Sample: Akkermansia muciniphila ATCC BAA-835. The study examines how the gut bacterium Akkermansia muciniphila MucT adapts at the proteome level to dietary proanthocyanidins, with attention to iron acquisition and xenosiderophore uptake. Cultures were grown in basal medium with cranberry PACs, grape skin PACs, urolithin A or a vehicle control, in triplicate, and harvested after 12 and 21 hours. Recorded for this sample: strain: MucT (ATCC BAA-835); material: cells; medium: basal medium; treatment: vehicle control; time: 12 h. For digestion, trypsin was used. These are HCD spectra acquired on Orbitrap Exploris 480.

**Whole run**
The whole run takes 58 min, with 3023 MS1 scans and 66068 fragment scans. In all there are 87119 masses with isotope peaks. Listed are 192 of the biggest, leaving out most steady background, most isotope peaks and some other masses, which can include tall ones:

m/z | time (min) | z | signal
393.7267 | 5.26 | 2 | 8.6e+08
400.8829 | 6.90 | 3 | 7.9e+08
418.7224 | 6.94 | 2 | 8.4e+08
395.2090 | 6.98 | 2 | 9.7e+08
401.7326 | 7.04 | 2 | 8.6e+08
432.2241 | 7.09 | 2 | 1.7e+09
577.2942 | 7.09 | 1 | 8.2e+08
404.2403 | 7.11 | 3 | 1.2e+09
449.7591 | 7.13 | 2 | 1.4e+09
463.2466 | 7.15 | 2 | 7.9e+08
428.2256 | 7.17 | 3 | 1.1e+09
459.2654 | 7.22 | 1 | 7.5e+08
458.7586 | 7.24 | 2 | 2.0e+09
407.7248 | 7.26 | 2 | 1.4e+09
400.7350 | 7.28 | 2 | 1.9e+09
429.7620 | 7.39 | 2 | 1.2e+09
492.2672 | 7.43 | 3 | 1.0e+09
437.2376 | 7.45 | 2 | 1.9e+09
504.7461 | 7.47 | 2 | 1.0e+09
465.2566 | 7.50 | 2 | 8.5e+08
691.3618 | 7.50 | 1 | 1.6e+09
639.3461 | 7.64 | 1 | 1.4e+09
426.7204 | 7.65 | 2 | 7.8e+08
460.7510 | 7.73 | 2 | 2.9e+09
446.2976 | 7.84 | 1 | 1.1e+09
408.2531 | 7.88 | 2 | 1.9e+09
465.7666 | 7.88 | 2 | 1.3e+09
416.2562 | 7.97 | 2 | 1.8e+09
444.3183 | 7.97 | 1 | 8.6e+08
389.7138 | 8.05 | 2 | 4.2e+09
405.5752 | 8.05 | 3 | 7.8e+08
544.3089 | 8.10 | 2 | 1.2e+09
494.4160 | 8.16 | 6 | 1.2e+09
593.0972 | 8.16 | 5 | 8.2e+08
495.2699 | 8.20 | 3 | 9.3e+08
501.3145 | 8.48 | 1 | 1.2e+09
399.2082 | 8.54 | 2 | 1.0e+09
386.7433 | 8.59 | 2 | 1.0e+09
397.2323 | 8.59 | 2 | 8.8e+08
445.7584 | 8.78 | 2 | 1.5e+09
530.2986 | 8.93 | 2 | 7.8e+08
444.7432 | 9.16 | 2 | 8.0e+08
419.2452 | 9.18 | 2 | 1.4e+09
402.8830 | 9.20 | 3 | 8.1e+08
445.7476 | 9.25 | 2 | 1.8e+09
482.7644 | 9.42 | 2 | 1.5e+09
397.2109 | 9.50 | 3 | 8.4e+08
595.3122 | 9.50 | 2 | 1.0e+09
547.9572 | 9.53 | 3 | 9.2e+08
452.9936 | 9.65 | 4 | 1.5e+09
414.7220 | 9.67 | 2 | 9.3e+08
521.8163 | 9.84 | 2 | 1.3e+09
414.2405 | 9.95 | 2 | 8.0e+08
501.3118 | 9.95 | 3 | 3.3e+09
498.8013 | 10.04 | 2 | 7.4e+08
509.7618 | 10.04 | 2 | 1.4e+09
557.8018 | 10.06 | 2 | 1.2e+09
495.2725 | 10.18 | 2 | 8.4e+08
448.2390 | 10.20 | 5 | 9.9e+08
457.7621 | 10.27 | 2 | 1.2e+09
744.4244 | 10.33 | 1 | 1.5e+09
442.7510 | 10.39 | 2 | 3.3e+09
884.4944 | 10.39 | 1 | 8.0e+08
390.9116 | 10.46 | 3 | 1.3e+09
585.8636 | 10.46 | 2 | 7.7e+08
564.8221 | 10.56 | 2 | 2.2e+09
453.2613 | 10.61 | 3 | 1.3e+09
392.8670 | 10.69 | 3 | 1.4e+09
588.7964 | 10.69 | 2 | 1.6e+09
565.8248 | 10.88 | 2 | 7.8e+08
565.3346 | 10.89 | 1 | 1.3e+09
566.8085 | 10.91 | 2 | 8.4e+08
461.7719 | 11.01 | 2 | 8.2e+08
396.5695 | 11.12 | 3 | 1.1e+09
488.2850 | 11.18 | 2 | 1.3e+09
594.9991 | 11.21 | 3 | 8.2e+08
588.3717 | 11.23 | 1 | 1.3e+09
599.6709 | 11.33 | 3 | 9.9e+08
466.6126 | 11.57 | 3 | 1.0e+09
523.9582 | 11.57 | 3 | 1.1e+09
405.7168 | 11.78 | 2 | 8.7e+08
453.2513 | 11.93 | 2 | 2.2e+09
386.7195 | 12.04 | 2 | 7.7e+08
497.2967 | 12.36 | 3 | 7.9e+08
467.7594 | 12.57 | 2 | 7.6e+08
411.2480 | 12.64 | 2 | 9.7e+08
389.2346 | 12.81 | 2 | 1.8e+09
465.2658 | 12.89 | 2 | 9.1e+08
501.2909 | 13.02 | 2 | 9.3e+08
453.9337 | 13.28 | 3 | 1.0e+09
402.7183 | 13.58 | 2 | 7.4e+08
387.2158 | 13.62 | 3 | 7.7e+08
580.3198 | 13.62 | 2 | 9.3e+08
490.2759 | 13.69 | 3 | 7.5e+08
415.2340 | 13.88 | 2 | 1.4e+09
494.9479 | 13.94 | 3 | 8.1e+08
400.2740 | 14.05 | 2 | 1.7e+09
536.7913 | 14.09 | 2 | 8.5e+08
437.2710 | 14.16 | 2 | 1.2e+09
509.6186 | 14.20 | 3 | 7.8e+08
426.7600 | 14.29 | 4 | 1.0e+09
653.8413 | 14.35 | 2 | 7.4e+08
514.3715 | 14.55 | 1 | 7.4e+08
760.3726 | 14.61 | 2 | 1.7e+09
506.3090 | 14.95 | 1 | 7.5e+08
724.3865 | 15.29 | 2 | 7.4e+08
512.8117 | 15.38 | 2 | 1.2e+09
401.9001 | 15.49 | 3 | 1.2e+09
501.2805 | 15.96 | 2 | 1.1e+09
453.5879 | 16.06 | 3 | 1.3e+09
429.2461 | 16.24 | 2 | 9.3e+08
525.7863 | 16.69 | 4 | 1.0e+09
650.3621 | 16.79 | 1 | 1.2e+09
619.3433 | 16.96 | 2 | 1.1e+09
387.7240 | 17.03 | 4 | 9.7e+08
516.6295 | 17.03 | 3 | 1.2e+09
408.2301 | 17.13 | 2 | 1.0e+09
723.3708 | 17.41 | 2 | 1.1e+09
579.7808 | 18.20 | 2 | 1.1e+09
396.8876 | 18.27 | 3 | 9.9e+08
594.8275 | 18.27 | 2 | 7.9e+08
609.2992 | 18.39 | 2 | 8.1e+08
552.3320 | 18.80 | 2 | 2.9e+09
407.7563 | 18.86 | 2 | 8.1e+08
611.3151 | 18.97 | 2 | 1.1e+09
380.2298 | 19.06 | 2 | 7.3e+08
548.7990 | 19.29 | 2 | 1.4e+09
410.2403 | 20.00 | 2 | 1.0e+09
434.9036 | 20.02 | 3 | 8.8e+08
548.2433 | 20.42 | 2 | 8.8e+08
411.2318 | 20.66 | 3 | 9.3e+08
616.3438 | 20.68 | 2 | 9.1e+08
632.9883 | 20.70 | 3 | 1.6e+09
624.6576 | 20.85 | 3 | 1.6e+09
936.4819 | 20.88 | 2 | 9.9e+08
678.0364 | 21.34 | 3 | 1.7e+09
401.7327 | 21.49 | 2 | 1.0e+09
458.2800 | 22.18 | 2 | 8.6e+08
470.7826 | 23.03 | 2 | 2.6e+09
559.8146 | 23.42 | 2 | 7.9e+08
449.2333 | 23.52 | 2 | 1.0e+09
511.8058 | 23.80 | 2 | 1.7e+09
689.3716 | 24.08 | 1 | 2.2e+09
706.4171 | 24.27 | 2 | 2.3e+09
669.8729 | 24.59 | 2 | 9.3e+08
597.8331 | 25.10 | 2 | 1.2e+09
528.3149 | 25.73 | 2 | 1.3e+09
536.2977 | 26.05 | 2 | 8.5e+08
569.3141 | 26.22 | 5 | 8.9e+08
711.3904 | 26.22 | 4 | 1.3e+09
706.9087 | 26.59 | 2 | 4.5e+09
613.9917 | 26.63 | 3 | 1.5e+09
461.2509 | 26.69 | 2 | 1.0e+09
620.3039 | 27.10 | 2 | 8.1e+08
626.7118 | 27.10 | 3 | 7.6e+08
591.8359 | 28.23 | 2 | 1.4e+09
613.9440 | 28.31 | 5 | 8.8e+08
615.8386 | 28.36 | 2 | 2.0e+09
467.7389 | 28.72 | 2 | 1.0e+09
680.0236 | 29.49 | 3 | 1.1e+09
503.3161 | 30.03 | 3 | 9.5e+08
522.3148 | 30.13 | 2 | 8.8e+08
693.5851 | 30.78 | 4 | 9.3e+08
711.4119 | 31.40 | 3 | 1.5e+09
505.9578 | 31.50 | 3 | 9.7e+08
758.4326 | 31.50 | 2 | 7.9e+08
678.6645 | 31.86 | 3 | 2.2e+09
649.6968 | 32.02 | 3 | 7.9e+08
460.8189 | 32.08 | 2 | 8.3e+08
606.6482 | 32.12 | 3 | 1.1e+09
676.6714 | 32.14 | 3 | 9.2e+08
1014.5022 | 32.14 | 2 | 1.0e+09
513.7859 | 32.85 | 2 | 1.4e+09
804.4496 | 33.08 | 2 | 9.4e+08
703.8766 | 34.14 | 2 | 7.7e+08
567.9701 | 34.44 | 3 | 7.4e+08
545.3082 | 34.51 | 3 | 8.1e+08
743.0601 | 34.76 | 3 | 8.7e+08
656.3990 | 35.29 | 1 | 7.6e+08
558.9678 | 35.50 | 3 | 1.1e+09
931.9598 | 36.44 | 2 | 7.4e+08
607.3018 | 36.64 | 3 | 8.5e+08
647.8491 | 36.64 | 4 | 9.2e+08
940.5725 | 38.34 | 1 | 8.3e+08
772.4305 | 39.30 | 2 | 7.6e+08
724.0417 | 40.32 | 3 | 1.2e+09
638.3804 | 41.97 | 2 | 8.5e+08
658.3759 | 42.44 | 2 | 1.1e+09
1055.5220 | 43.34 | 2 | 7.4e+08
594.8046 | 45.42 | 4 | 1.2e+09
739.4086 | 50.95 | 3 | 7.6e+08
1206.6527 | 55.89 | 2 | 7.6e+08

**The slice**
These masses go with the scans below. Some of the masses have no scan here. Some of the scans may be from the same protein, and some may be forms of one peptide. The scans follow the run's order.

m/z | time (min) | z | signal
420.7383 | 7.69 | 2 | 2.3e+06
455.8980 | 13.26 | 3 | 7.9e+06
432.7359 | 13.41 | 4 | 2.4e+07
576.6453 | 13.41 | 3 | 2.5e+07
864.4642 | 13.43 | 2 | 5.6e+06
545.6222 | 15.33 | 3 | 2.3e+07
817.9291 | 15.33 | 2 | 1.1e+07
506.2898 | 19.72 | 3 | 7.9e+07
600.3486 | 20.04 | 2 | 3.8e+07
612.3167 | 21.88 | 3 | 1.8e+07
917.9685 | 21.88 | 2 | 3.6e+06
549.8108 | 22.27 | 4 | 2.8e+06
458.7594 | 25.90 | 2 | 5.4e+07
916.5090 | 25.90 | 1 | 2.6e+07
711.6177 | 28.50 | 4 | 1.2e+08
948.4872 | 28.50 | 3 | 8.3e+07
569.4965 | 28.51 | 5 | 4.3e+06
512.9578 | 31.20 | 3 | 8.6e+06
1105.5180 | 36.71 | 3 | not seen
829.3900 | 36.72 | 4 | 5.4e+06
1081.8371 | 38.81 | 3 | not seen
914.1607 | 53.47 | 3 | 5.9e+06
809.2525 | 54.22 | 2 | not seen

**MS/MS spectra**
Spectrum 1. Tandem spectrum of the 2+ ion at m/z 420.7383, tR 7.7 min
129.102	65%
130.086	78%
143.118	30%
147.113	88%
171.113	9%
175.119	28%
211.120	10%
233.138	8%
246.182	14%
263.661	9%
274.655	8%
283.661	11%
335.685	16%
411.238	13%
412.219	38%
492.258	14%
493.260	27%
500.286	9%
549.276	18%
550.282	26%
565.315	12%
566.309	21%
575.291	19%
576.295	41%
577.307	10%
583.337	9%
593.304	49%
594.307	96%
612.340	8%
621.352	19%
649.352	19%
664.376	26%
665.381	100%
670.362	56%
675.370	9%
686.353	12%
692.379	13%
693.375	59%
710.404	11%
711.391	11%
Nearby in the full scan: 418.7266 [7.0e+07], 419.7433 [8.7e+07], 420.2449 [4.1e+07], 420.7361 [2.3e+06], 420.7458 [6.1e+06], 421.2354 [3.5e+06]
Best hit: AVSGHLTR (confidence 99%)
Source protein: Transcription antitermination protein NusB (nusB, B2UNF0)
Annotation:
m/z 670.36: y6
m/z 412.22: parent-NH3²⁺
m/z 143.12: a2
m/z 175.12: y1
m/z 566.31: y5-NH3
m/z 335.69: y6²⁺
m/z 565.32: b6
m/z 283.66: y5-NH3²⁺
m/z 171.11: b2
m/z 263.66: y4²⁺
m/z 583.34: y5

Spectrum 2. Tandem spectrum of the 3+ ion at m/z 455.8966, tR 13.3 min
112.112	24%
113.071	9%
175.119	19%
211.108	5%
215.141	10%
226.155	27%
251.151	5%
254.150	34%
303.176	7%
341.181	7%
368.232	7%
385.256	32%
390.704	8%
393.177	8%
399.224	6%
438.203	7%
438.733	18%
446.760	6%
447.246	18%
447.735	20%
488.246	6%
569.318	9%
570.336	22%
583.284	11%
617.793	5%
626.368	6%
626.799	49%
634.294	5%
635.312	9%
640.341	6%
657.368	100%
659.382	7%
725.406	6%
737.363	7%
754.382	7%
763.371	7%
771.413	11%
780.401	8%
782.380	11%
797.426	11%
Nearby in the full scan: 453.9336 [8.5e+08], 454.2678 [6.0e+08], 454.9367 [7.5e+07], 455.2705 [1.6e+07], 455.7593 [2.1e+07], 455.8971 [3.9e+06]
Best hit: LSERFSSAESPR (confidence 90%)
Source protein: Transcription antitermination protein NusB (nusB, B2UNF0)
Annotation:
m/z 626.80: y11²⁺
m/z 175.12: y1
m/z 583.28: y10²⁺
m/z 488.25: y4
m/z 617.79: y11-H2O²⁺

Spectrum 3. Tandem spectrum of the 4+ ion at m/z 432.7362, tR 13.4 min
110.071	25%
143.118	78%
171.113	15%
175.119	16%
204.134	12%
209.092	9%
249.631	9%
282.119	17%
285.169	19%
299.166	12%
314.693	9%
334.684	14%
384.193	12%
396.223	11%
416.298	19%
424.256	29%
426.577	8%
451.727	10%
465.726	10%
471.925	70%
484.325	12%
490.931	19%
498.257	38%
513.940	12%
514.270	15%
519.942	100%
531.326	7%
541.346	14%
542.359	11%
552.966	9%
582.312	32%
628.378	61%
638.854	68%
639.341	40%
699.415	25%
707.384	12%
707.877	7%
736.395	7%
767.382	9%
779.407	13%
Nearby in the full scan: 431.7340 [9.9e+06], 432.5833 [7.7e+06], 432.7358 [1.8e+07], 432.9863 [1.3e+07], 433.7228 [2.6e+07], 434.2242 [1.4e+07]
Relative to scan 1, the neutral mass is about 887.45 Da heavier. Shared peaks include that scan's b2 and y1. Moved by the same mass, divided by the ion's charge: scan 1's y4²⁺ to 707.38 (y11²⁺ here), y6²⁺ to 779.41 (y13²⁺ here).
Best hit: AVSGHLTRDYPDKLR (confidence 99%)
Source protein: Transcription antitermination protein NusB (nusB, B2UNF0)
Annotation:
m/z 519.94: y13³⁺
m/z 143.12: a2
m/z 471.93: y11³⁺
m/z 638.85: y10²⁺
m/z 628.38: y5
m/z 582.31: y9²⁺
m/z 110.07: immonium H
m/z 416.30: y3
m/z 490.93: y12³⁺
m/z 282.12: internal SGH
m/z 175.12: y1
m/z 171.11: b2
m/z 779.41: y13²⁺
m/z 707.38: y11²⁺
m/z 396.22: y6²⁺
m/z 552.97: y14³⁺
m/z 314.69: y5²⁺
m/z 531.33: y4
Looks chimeric with: GFRHVASGPLVR, charge 3, m/z 432.58; its peaks: y4 484.33, b4 498.26, y5 541.35, y7 699.42

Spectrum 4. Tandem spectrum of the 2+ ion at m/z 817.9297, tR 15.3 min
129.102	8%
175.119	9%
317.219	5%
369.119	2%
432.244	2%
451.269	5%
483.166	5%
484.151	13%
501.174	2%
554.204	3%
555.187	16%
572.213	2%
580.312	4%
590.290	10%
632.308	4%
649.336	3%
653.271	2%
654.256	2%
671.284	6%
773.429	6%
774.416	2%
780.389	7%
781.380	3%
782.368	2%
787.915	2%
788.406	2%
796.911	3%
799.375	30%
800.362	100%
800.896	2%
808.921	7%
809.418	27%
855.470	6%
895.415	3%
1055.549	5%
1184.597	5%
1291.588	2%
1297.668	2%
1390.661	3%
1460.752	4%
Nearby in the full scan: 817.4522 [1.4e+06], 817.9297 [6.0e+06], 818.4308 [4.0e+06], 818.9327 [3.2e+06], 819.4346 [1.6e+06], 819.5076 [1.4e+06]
Best hit: KVVEAGRDAEELYR (confidence 99%)
Source protein: Transcription antitermination protein NusB (nusB, B2UNF0)
Annotation:
m/z 809.42: parent-NH3²⁺
m/z 590.29: y10²⁺
m/z 175.12: y1
m/z 808.92: parent-H2O²⁺
m/z 780.39: y6
m/z 855.47: b8
m/z 451.27: y3
m/z 1184.60: b11
m/z 1055.55: b10
m/z 1460.75: b13
m/z 580.31: y4
m/z 1390.66: y12-NH3
m/z 649.34: b12²⁺
m/z 895.42: y7
m/z 1291.59: y11-NH3
m/z 1297.67: b12

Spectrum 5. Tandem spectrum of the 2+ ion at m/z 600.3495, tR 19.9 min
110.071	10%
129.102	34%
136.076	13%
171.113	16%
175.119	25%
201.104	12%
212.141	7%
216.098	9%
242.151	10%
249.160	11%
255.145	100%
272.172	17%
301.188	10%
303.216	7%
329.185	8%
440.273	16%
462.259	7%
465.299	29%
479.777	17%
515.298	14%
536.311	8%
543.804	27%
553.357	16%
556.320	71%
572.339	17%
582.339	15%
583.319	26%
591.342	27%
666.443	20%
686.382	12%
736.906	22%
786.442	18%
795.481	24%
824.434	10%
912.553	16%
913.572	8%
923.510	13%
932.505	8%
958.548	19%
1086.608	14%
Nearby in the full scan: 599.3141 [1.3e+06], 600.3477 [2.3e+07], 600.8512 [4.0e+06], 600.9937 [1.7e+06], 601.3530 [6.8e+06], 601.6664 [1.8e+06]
Best hit: LGAYELLHRK (confidence 99%)
Source protein: Transcription antitermination protein NusB (nusB, B2UNF0)
Annotation:
m/z 129.10: y1-H2O
m/z 543.80: y9²⁺
m/z 591.34: parent-H2O²⁺
m/z 795.48: y6
m/z 666.44: y5
m/z 958.55: y7
m/z 479.78: y7²⁺
m/z 171.11: b2
m/z 553.36: y4
m/z 440.27: y3
m/z 1086.61: y9
m/z 515.30: y8²⁺
m/z 136.08: immonium Y
m/z 242.15: b3
m/z 110.07: immonium H
m/z 303.22: y2

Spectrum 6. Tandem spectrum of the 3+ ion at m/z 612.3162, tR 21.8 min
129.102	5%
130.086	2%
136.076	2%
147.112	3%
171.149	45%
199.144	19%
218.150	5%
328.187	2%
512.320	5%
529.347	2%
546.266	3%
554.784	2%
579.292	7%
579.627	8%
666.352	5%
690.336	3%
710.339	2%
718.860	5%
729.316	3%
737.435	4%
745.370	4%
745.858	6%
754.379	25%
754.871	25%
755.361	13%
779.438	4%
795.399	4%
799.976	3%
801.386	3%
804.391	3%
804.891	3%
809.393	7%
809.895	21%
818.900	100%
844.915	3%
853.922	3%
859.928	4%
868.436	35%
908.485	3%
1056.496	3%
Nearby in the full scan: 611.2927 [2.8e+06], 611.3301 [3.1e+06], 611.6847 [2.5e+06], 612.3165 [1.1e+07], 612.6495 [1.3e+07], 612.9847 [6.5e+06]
Best hit: VVEAGRDAEELYREAK (confidence 99%)
Source protein: Transcription antitermination protein NusB (nusB, B2UNF0)
Annotation:
m/z 818.90: y14²⁺
m/z 171.15: a2
m/z 868.44: y15²⁺
m/z 754.38: y13²⁺
m/z 809.90: y14-H2O²⁺
m/z 199.14: b2
m/z 579.63: y15³⁺ iso1
m/z 809.39: b14²⁺
m/z 579.29: y15³⁺
m/z 745.86: y13-NH3²⁺
m/z 129.10: y1-H2O
m/z 718.86: y12²⁺
m/z 666.35: y5
m/z 218.15: y2
m/z 745.37: y13-H2O²⁺
m/z 859.93: y15-NH3²⁺
m/z 779.44: y6
m/z 147.11: y1
m/z 844.92: b15²⁺
m/z 908.49: y7
m/z 546.27: y14³⁺
m/z 1056.50: b10
m/z 328.19: b3
m/z 554.78: y9²⁺
m/z 130.09: y1-NH3
m/z 136.08: immonium Y

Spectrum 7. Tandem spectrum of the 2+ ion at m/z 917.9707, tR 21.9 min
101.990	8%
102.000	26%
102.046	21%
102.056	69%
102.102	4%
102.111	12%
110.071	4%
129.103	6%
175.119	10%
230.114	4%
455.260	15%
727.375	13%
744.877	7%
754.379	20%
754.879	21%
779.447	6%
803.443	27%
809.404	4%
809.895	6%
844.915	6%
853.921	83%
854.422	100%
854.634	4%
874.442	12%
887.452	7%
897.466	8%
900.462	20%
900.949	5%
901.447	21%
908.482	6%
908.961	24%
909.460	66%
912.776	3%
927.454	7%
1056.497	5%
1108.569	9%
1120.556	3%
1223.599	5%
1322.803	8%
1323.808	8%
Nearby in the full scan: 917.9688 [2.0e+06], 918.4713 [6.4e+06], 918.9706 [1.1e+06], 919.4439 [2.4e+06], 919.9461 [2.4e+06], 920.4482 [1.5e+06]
The same neutral mass as scan 6, in a different charge state and at about the same time. Recurring here: scan 6's b10, b14²⁺, b15²⁺, y6, y7 and y13²⁺.
Best hit: VVEAGRDAEELYREAK (confidence 99%)
Source protein: Transcription antitermination protein NusB (nusB, B2UNF0)
Annotation:
m/z 102.06: immonium E
m/z 909.46: parent-NH3²⁺
m/z 908.96: parent-H2O²⁺
m/z 754.88: y13²⁺ iso1
m/z 754.38: y13²⁺
m/z 727.38: b7
m/z 1108.57: y9
m/z 927.45: b9
m/z 744.88: b13²⁺
m/z 908.48: y7
m/z 844.92: b15²⁺
m/z 129.10: y1-H2O
m/z 809.90: y14-H2O²⁺
m/z 779.45: y6
m/z 1056.50: b10
m/z 1223.60: y10
m/z 809.40: b14²⁺

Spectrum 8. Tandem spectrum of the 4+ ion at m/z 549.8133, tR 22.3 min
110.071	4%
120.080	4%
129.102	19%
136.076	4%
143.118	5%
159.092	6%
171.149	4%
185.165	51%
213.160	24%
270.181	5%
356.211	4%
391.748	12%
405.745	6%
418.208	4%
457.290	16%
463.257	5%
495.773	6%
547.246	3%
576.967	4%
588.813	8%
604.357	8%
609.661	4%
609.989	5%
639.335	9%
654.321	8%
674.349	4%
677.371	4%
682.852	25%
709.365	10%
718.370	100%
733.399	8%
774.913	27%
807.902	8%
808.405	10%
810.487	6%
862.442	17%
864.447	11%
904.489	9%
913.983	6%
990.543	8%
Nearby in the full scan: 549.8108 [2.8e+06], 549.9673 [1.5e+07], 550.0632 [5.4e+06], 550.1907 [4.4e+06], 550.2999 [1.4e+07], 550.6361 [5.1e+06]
Best hit: no confident match
A peptide near this m/z would explain some peaks: VLASTWKEEFPGRK, charge 3, m/z 549.97; its peaks: b2 213.16, y4 457.29, y5 604.36, y6 733.40, y7 862.44, y8 990.54

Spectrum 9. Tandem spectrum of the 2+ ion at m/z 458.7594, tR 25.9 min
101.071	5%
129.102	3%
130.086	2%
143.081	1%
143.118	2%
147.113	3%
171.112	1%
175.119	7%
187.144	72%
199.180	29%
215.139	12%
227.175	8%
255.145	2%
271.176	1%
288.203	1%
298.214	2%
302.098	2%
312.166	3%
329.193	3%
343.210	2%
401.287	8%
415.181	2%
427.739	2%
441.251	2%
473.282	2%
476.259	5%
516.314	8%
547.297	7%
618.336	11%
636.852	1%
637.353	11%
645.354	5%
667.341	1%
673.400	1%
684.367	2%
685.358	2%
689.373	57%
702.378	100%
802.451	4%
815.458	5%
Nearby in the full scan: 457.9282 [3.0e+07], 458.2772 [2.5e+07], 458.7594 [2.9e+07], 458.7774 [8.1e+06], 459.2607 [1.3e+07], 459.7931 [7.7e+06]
Best hit: TLGEDILR (confidence 99%)
Source protein: Transcription antitermination protein NusB (nusB, B2UNF0)
Annotation:
m/z 702.38: y6
m/z 187.14: a2
m/z 215.14: b2
m/z 401.29: y3
m/z 516.31: y4
m/z 175.12: y1
m/z 645.35: y5
m/z 815.46: y7
m/z 143.12: internal LG-CO
m/z 685.36: y6-NH3
m/z 302.10: internal GED
m/z 415.18: internal LGED
m/z 684.37: y6-H2O
m/z 288.20: y2
m/z 271.18: y2-NH3
m/z 171.11: internal LG
Looks chimeric with: LIAAAFGPR, charge 2, m/z 458.27; its peaks: b2 227.18, b3 298.21, y3 329.19, y4 476.26, y5 547.30, y6 618.34, y7 689.37, y8 802.45

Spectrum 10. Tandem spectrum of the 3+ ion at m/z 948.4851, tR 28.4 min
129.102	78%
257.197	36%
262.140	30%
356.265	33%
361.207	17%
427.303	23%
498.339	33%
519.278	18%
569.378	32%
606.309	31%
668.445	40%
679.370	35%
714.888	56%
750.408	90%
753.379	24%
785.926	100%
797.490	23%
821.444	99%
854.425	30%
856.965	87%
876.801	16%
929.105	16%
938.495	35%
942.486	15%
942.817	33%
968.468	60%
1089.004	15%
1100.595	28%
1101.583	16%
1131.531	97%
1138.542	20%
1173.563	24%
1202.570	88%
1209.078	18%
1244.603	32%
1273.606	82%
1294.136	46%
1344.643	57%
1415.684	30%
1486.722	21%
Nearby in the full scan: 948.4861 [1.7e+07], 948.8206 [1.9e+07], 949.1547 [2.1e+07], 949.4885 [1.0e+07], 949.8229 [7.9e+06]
Best hit: KKVAAAVETSDKEAAAAAYNTFSSAVDK (confidence 99%)
Source protein: Small ribosomal subunit protein bS20 (rpsT, B2UM23)
Annotation:
m/z 785.93: b16²⁺
m/z 821.44: b17²⁺
m/z 1131.53: y10
m/z 750.41: b15²⁺
m/z 1202.57: y11
m/z 856.97: b18²⁺
m/z 1273.61: y12
m/z 129.10: b2²⁺
m/z 968.47: y9
m/z 1344.64: y13
m/z 714.89: b14²⁺
m/z 1294.14: y26²⁺
m/z 668.45: b7
m/z 257.20: b2
m/z 679.37: b13²⁺
m/z 938.50: b19²⁺
m/z 942.82: parent-NH3³⁺
m/z 498.34: b5
m/z 356.27: b3
m/z 1244.60: y25²⁺
m/z 569.38: b6
m/z 606.31: y6
m/z 262.14: y2
m/z 1415.68: y14
m/z 854.43: y8
m/z 1100.60: b11
m/z 753.38: y7
m/z 1173.56: y23²⁺
m/z 427.30: b4
m/z 797.49: b8
m/z 1486.72: y15
m/z 519.28: y5
m/z 1209.08: y24²⁺
m/z 361.21: y3
m/z 942.49: parent-H2O³⁺

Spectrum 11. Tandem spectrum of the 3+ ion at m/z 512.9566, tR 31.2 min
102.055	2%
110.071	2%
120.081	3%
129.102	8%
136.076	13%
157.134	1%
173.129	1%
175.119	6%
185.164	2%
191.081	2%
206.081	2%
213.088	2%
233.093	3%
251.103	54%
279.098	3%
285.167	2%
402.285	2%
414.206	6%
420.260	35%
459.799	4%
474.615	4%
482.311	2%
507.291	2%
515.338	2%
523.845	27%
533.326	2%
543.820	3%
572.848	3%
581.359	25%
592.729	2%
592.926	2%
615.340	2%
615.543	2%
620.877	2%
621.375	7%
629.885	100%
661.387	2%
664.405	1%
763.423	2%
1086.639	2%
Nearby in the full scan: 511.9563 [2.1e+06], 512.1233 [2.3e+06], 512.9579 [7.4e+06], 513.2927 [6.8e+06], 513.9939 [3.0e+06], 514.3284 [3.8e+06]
Best hit: DYPDKLRLFITR (confidence 90%)
Source protein: Transcription antitermination protein NusB (nusB, B2UNF0)
Annotation:
m/z 629.89: y10²⁺
m/z 251.10: a2
m/z 420.26: y10³⁺
m/z 523.85: y8²⁺
m/z 581.36: y9²⁺
m/z 136.08: immonium Y
m/z 621.38: y10-NH3²⁺
m/z 175.12: y1
m/z 474.62: y11³⁺
m/z 459.80: y7²⁺
m/z 120.08: immonium F
m/z 572.85: y9-NH3²⁺
m/z 279.10: b2
m/z 620.88: y10-H2O²⁺
m/z 213.09: internal PD

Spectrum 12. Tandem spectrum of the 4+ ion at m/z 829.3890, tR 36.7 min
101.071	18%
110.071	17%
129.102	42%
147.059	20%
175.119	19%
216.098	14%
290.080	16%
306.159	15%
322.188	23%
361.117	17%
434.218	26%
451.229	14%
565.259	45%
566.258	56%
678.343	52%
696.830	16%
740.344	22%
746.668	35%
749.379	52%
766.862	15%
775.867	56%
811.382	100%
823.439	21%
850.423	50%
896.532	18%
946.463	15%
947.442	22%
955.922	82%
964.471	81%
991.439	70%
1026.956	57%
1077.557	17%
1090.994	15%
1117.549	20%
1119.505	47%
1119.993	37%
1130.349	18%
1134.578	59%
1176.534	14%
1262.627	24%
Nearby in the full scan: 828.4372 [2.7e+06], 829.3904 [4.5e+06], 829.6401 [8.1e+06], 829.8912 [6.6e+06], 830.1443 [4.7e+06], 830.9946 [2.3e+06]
Best hit: ALHEDPSNDRGSLSAAC(pam)DAAQGLNTALMQMR (confidence 70%)
Source protein: Transcription antitermination protein NusB (nusB, B2UNF0), if the peptide is right
Annotation:
m/z 811.38: b16²⁺
m/z 955.92: b18²⁺
m/z 964.47: y8
m/z 991.44: b19²⁺
m/z 1134.58: y10
m/z 1026.96: b20²⁺
m/z 775.87: b15²⁺
m/z 566.26: b5
m/z 749.38: y6
m/z 678.34: y5
m/z 850.42: y7
m/z 1119.51: b22²⁺
m/z 565.26: y4
m/z 746.67: b22³⁺
m/z 434.22: y3
m/z 1262.63: y11
m/z 322.19: b3
m/z 947.44: y8-NH3
m/z 740.34: b14²⁺
m/z 1117.55: y10-NH3
m/z 175.12: y1
m/z 101.07: immonium Q
m/z 110.07: immonium H
m/z 361.12: internal AC(pam)D
m/z 1077.56: y9
m/z 696.83: b13²⁺
m/z 290.08: internal C(pam)D
m/z 306.16: y2
m/z 946.46: y8-H2O
m/z 766.86: b15-H2O²⁺
m/z 1090.99: b21²⁺
m/z 451.23: b4
m/z 216.10: internal NT

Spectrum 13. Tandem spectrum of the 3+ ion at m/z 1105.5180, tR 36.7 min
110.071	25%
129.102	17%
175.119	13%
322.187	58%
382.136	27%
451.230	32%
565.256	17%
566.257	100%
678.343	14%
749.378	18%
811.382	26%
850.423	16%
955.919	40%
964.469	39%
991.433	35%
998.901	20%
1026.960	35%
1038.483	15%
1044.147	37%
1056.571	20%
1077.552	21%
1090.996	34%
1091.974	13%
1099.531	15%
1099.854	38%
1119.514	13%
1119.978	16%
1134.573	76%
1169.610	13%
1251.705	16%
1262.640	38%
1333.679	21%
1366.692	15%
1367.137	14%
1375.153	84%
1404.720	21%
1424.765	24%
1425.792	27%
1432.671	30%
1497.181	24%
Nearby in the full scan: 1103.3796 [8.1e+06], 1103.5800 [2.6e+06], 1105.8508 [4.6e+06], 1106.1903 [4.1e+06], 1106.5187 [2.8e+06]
Best hit: ALHEDPSNDRGSLSAAC(pam)DAAQGLNTALMQMR (confidence 60%)
Source protein: Transcription antitermination protein NusB (nusB, B2UNF0), if the peptide is right
Annotation:
m/z 566.26: b5
m/z 1375.15: y26²⁺
m/z 1134.57: y10
m/z 322.19: b3
m/z 955.92: b18²⁺
m/z 964.47: y8
m/z 1099.85: parent-NH3³⁺
m/z 1262.64: y11
m/z 1044.15: y29³⁺
m/z 991.43: b19²⁺
m/z 1026.96: b20²⁺
m/z 1091.00: b21²⁺
m/z 451.23: b4
m/z 1432.67: y27²⁺
m/z 382.14: internal HED
m/z 811.38: b16²⁺
m/z 110.07: immonium H
m/z 1497.18: y28²⁺
m/z 1404.72: y13
m/z 1333.68: y12
m/z 1077.55: y9
m/z 749.38: y6
m/z 565.26: y4
m/z 850.42: y7
m/z 1099.53: parent-H2O³⁺
m/z 678.34: y5
m/z 1367.14: b27-NH3²⁺
m/z 1119.51: b22²⁺
m/z 175.12: y1

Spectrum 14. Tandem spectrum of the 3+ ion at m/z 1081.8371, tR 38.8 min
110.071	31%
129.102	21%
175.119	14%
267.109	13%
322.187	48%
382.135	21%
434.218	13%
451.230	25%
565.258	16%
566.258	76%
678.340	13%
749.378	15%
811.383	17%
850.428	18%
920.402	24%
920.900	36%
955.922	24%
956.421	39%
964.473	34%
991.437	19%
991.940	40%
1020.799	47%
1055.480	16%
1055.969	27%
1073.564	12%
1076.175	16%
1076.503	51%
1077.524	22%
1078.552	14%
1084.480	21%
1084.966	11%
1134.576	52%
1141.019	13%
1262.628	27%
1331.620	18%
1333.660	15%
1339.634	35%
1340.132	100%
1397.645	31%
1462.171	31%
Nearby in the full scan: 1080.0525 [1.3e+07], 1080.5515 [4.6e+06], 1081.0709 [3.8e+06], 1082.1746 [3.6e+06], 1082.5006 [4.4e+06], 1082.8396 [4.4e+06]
Best hit: ALHEDPSNDRGSLSAACDAAQGLNTALMQMR (confidence 99%)
Source protein: Transcription antitermination protein NusB (nusB, B2UNF0)
Annotation:
m/z 1340.13: b27²⁺
m/z 566.26: b5
m/z 1134.58: y10
m/z 322.19: b3
m/z 991.94: b20²⁺ iso1
m/z 956.42: b19²⁺ iso1
m/z 920.90: b18²⁺ iso1
m/z 1339.63: y26²⁺
m/z 964.47: y8
m/z 110.07: immonium H
m/z 1262.63: y11
m/z 451.23: b4
m/z 920.40: b18²⁺
m/z 955.92: b19²⁺
m/z 382.14: internal HED
m/z 991.44: b20²⁺
m/z 850.43: y7
m/z 1331.62: b27-NH3²⁺
m/z 811.38: b16²⁺
m/z 565.26: y4
m/z 1333.66: y12
m/z 749.38: y6
m/z 175.12: y1
m/z 678.34: y5
m/z 434.22: y3
m/z 267.11: internal HE

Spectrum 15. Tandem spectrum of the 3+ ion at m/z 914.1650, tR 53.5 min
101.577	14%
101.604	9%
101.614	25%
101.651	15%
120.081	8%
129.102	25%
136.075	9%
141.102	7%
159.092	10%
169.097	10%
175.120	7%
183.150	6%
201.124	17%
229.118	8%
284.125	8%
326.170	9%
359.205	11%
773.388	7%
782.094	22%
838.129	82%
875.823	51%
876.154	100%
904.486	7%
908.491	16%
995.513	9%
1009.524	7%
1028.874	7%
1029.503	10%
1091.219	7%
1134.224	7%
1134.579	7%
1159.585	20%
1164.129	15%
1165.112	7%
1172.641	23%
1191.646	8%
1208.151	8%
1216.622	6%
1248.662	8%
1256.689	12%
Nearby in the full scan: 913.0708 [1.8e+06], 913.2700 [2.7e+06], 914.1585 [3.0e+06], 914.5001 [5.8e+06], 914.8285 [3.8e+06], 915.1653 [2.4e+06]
Best hit: DLPAPIVISEAIRLSERFSSAESPR (confidence 60%)
Source protein: Transcription antitermination protein NusB (nusB, B2UNF0), if the peptide is right
Annotation:
m/z 876.15: y24³⁺ iso1
m/z 838.13: y23³⁺
m/z 875.82: y24³⁺
m/z 1172.64: y21²⁺
m/z 201.12: a2
m/z 908.49: parent-NH3³⁺
m/z 1164.13: y21-NH3²⁺
m/z 1256.69: y23²⁺
m/z 359.21: y3
m/z 326.17: b3
m/z 1208.15: y22²⁺
m/z 1191.65: b22²⁺
m/z 120.08: immonium F
m/z 229.12: b2
m/z 175.12: y1
m/z 1009.52: y18-NH3²⁺

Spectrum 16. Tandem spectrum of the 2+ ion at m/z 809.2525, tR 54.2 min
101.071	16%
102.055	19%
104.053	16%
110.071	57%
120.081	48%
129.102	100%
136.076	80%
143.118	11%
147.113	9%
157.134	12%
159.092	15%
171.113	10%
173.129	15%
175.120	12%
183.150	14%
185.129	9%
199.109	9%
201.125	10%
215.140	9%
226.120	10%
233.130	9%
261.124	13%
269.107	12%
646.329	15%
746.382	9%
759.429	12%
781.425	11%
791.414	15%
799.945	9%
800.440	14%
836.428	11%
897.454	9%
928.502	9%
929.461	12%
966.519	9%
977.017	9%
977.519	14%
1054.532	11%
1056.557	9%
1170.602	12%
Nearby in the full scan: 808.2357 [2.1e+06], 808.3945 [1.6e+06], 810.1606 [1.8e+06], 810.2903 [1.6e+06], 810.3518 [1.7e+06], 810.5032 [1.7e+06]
Best hit: no peptide assigned

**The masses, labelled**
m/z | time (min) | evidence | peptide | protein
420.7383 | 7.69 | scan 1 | AVSGHLTR | nusB
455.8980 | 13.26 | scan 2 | LSERFSSAESPR | nusB
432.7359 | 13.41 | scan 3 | AVSGHLTRDYPDKLR | nusB
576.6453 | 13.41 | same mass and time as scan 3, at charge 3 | AVSGHLTRDYPDKLR | nusB
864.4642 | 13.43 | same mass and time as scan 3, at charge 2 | AVSGHLTRDYPDKLR | nusB
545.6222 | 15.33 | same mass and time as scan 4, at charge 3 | KVVEAGRDAEELYR | nusB
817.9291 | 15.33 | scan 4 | KVVEAGRDAEELYR | nusB
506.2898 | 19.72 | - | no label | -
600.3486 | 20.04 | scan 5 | LGAYELLHRK | nusB
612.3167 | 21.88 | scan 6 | VVEAGRDAEELYREAK | nusB
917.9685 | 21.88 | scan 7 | VVEAGRDAEELYREAK | nusB
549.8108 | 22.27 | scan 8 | no label | -
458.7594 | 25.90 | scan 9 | TLGEDILR | nusB
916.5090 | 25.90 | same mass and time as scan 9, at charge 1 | TLGEDILR | nusB
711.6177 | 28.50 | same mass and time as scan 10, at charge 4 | KKVAAAVETSDKEAAAAAYNTFSSAVDK | rpsT
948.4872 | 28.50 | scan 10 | KKVAAAVETSDKEAAAAAYNTFSSAVDK | rpsT
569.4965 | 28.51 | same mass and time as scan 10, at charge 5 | KKVAAAVETSDKEAAAAAYNTFSSAVDK | rpsT
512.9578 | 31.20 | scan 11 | DYPDKLRLFITR | nusB
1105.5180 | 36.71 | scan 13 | ALHEDPSNDRGSLSAAC(pam)DAAQGLNTALMQMR (uncertain) | nusB, if the peptide is right
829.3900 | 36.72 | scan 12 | ALHEDPSNDRGSLSAAC(pam)DAAQGLNTALMQMR (uncertain) | nusB, if the peptide is right
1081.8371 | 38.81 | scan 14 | ALHEDPSNDRGSLSAACDAAQGLNTALMQMR | nusB
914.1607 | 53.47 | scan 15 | DLPAPIVISEAIRLSERFSSAESPR (uncertain) | nusB, if the peptide is right
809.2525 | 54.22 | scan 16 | no label | -

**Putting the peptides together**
- Scans 1, 2, 3, 4, 5, 6, 7, 9, 11 and 14: 9 peptides of Transcription antitermination protein NusB (nusB, B2UNF0). These scans cover residues 48-67, 108-138, 189-213, 244-253 and 267-278 of its 294 residues. Scans 12, 13 and 15 may belong here too.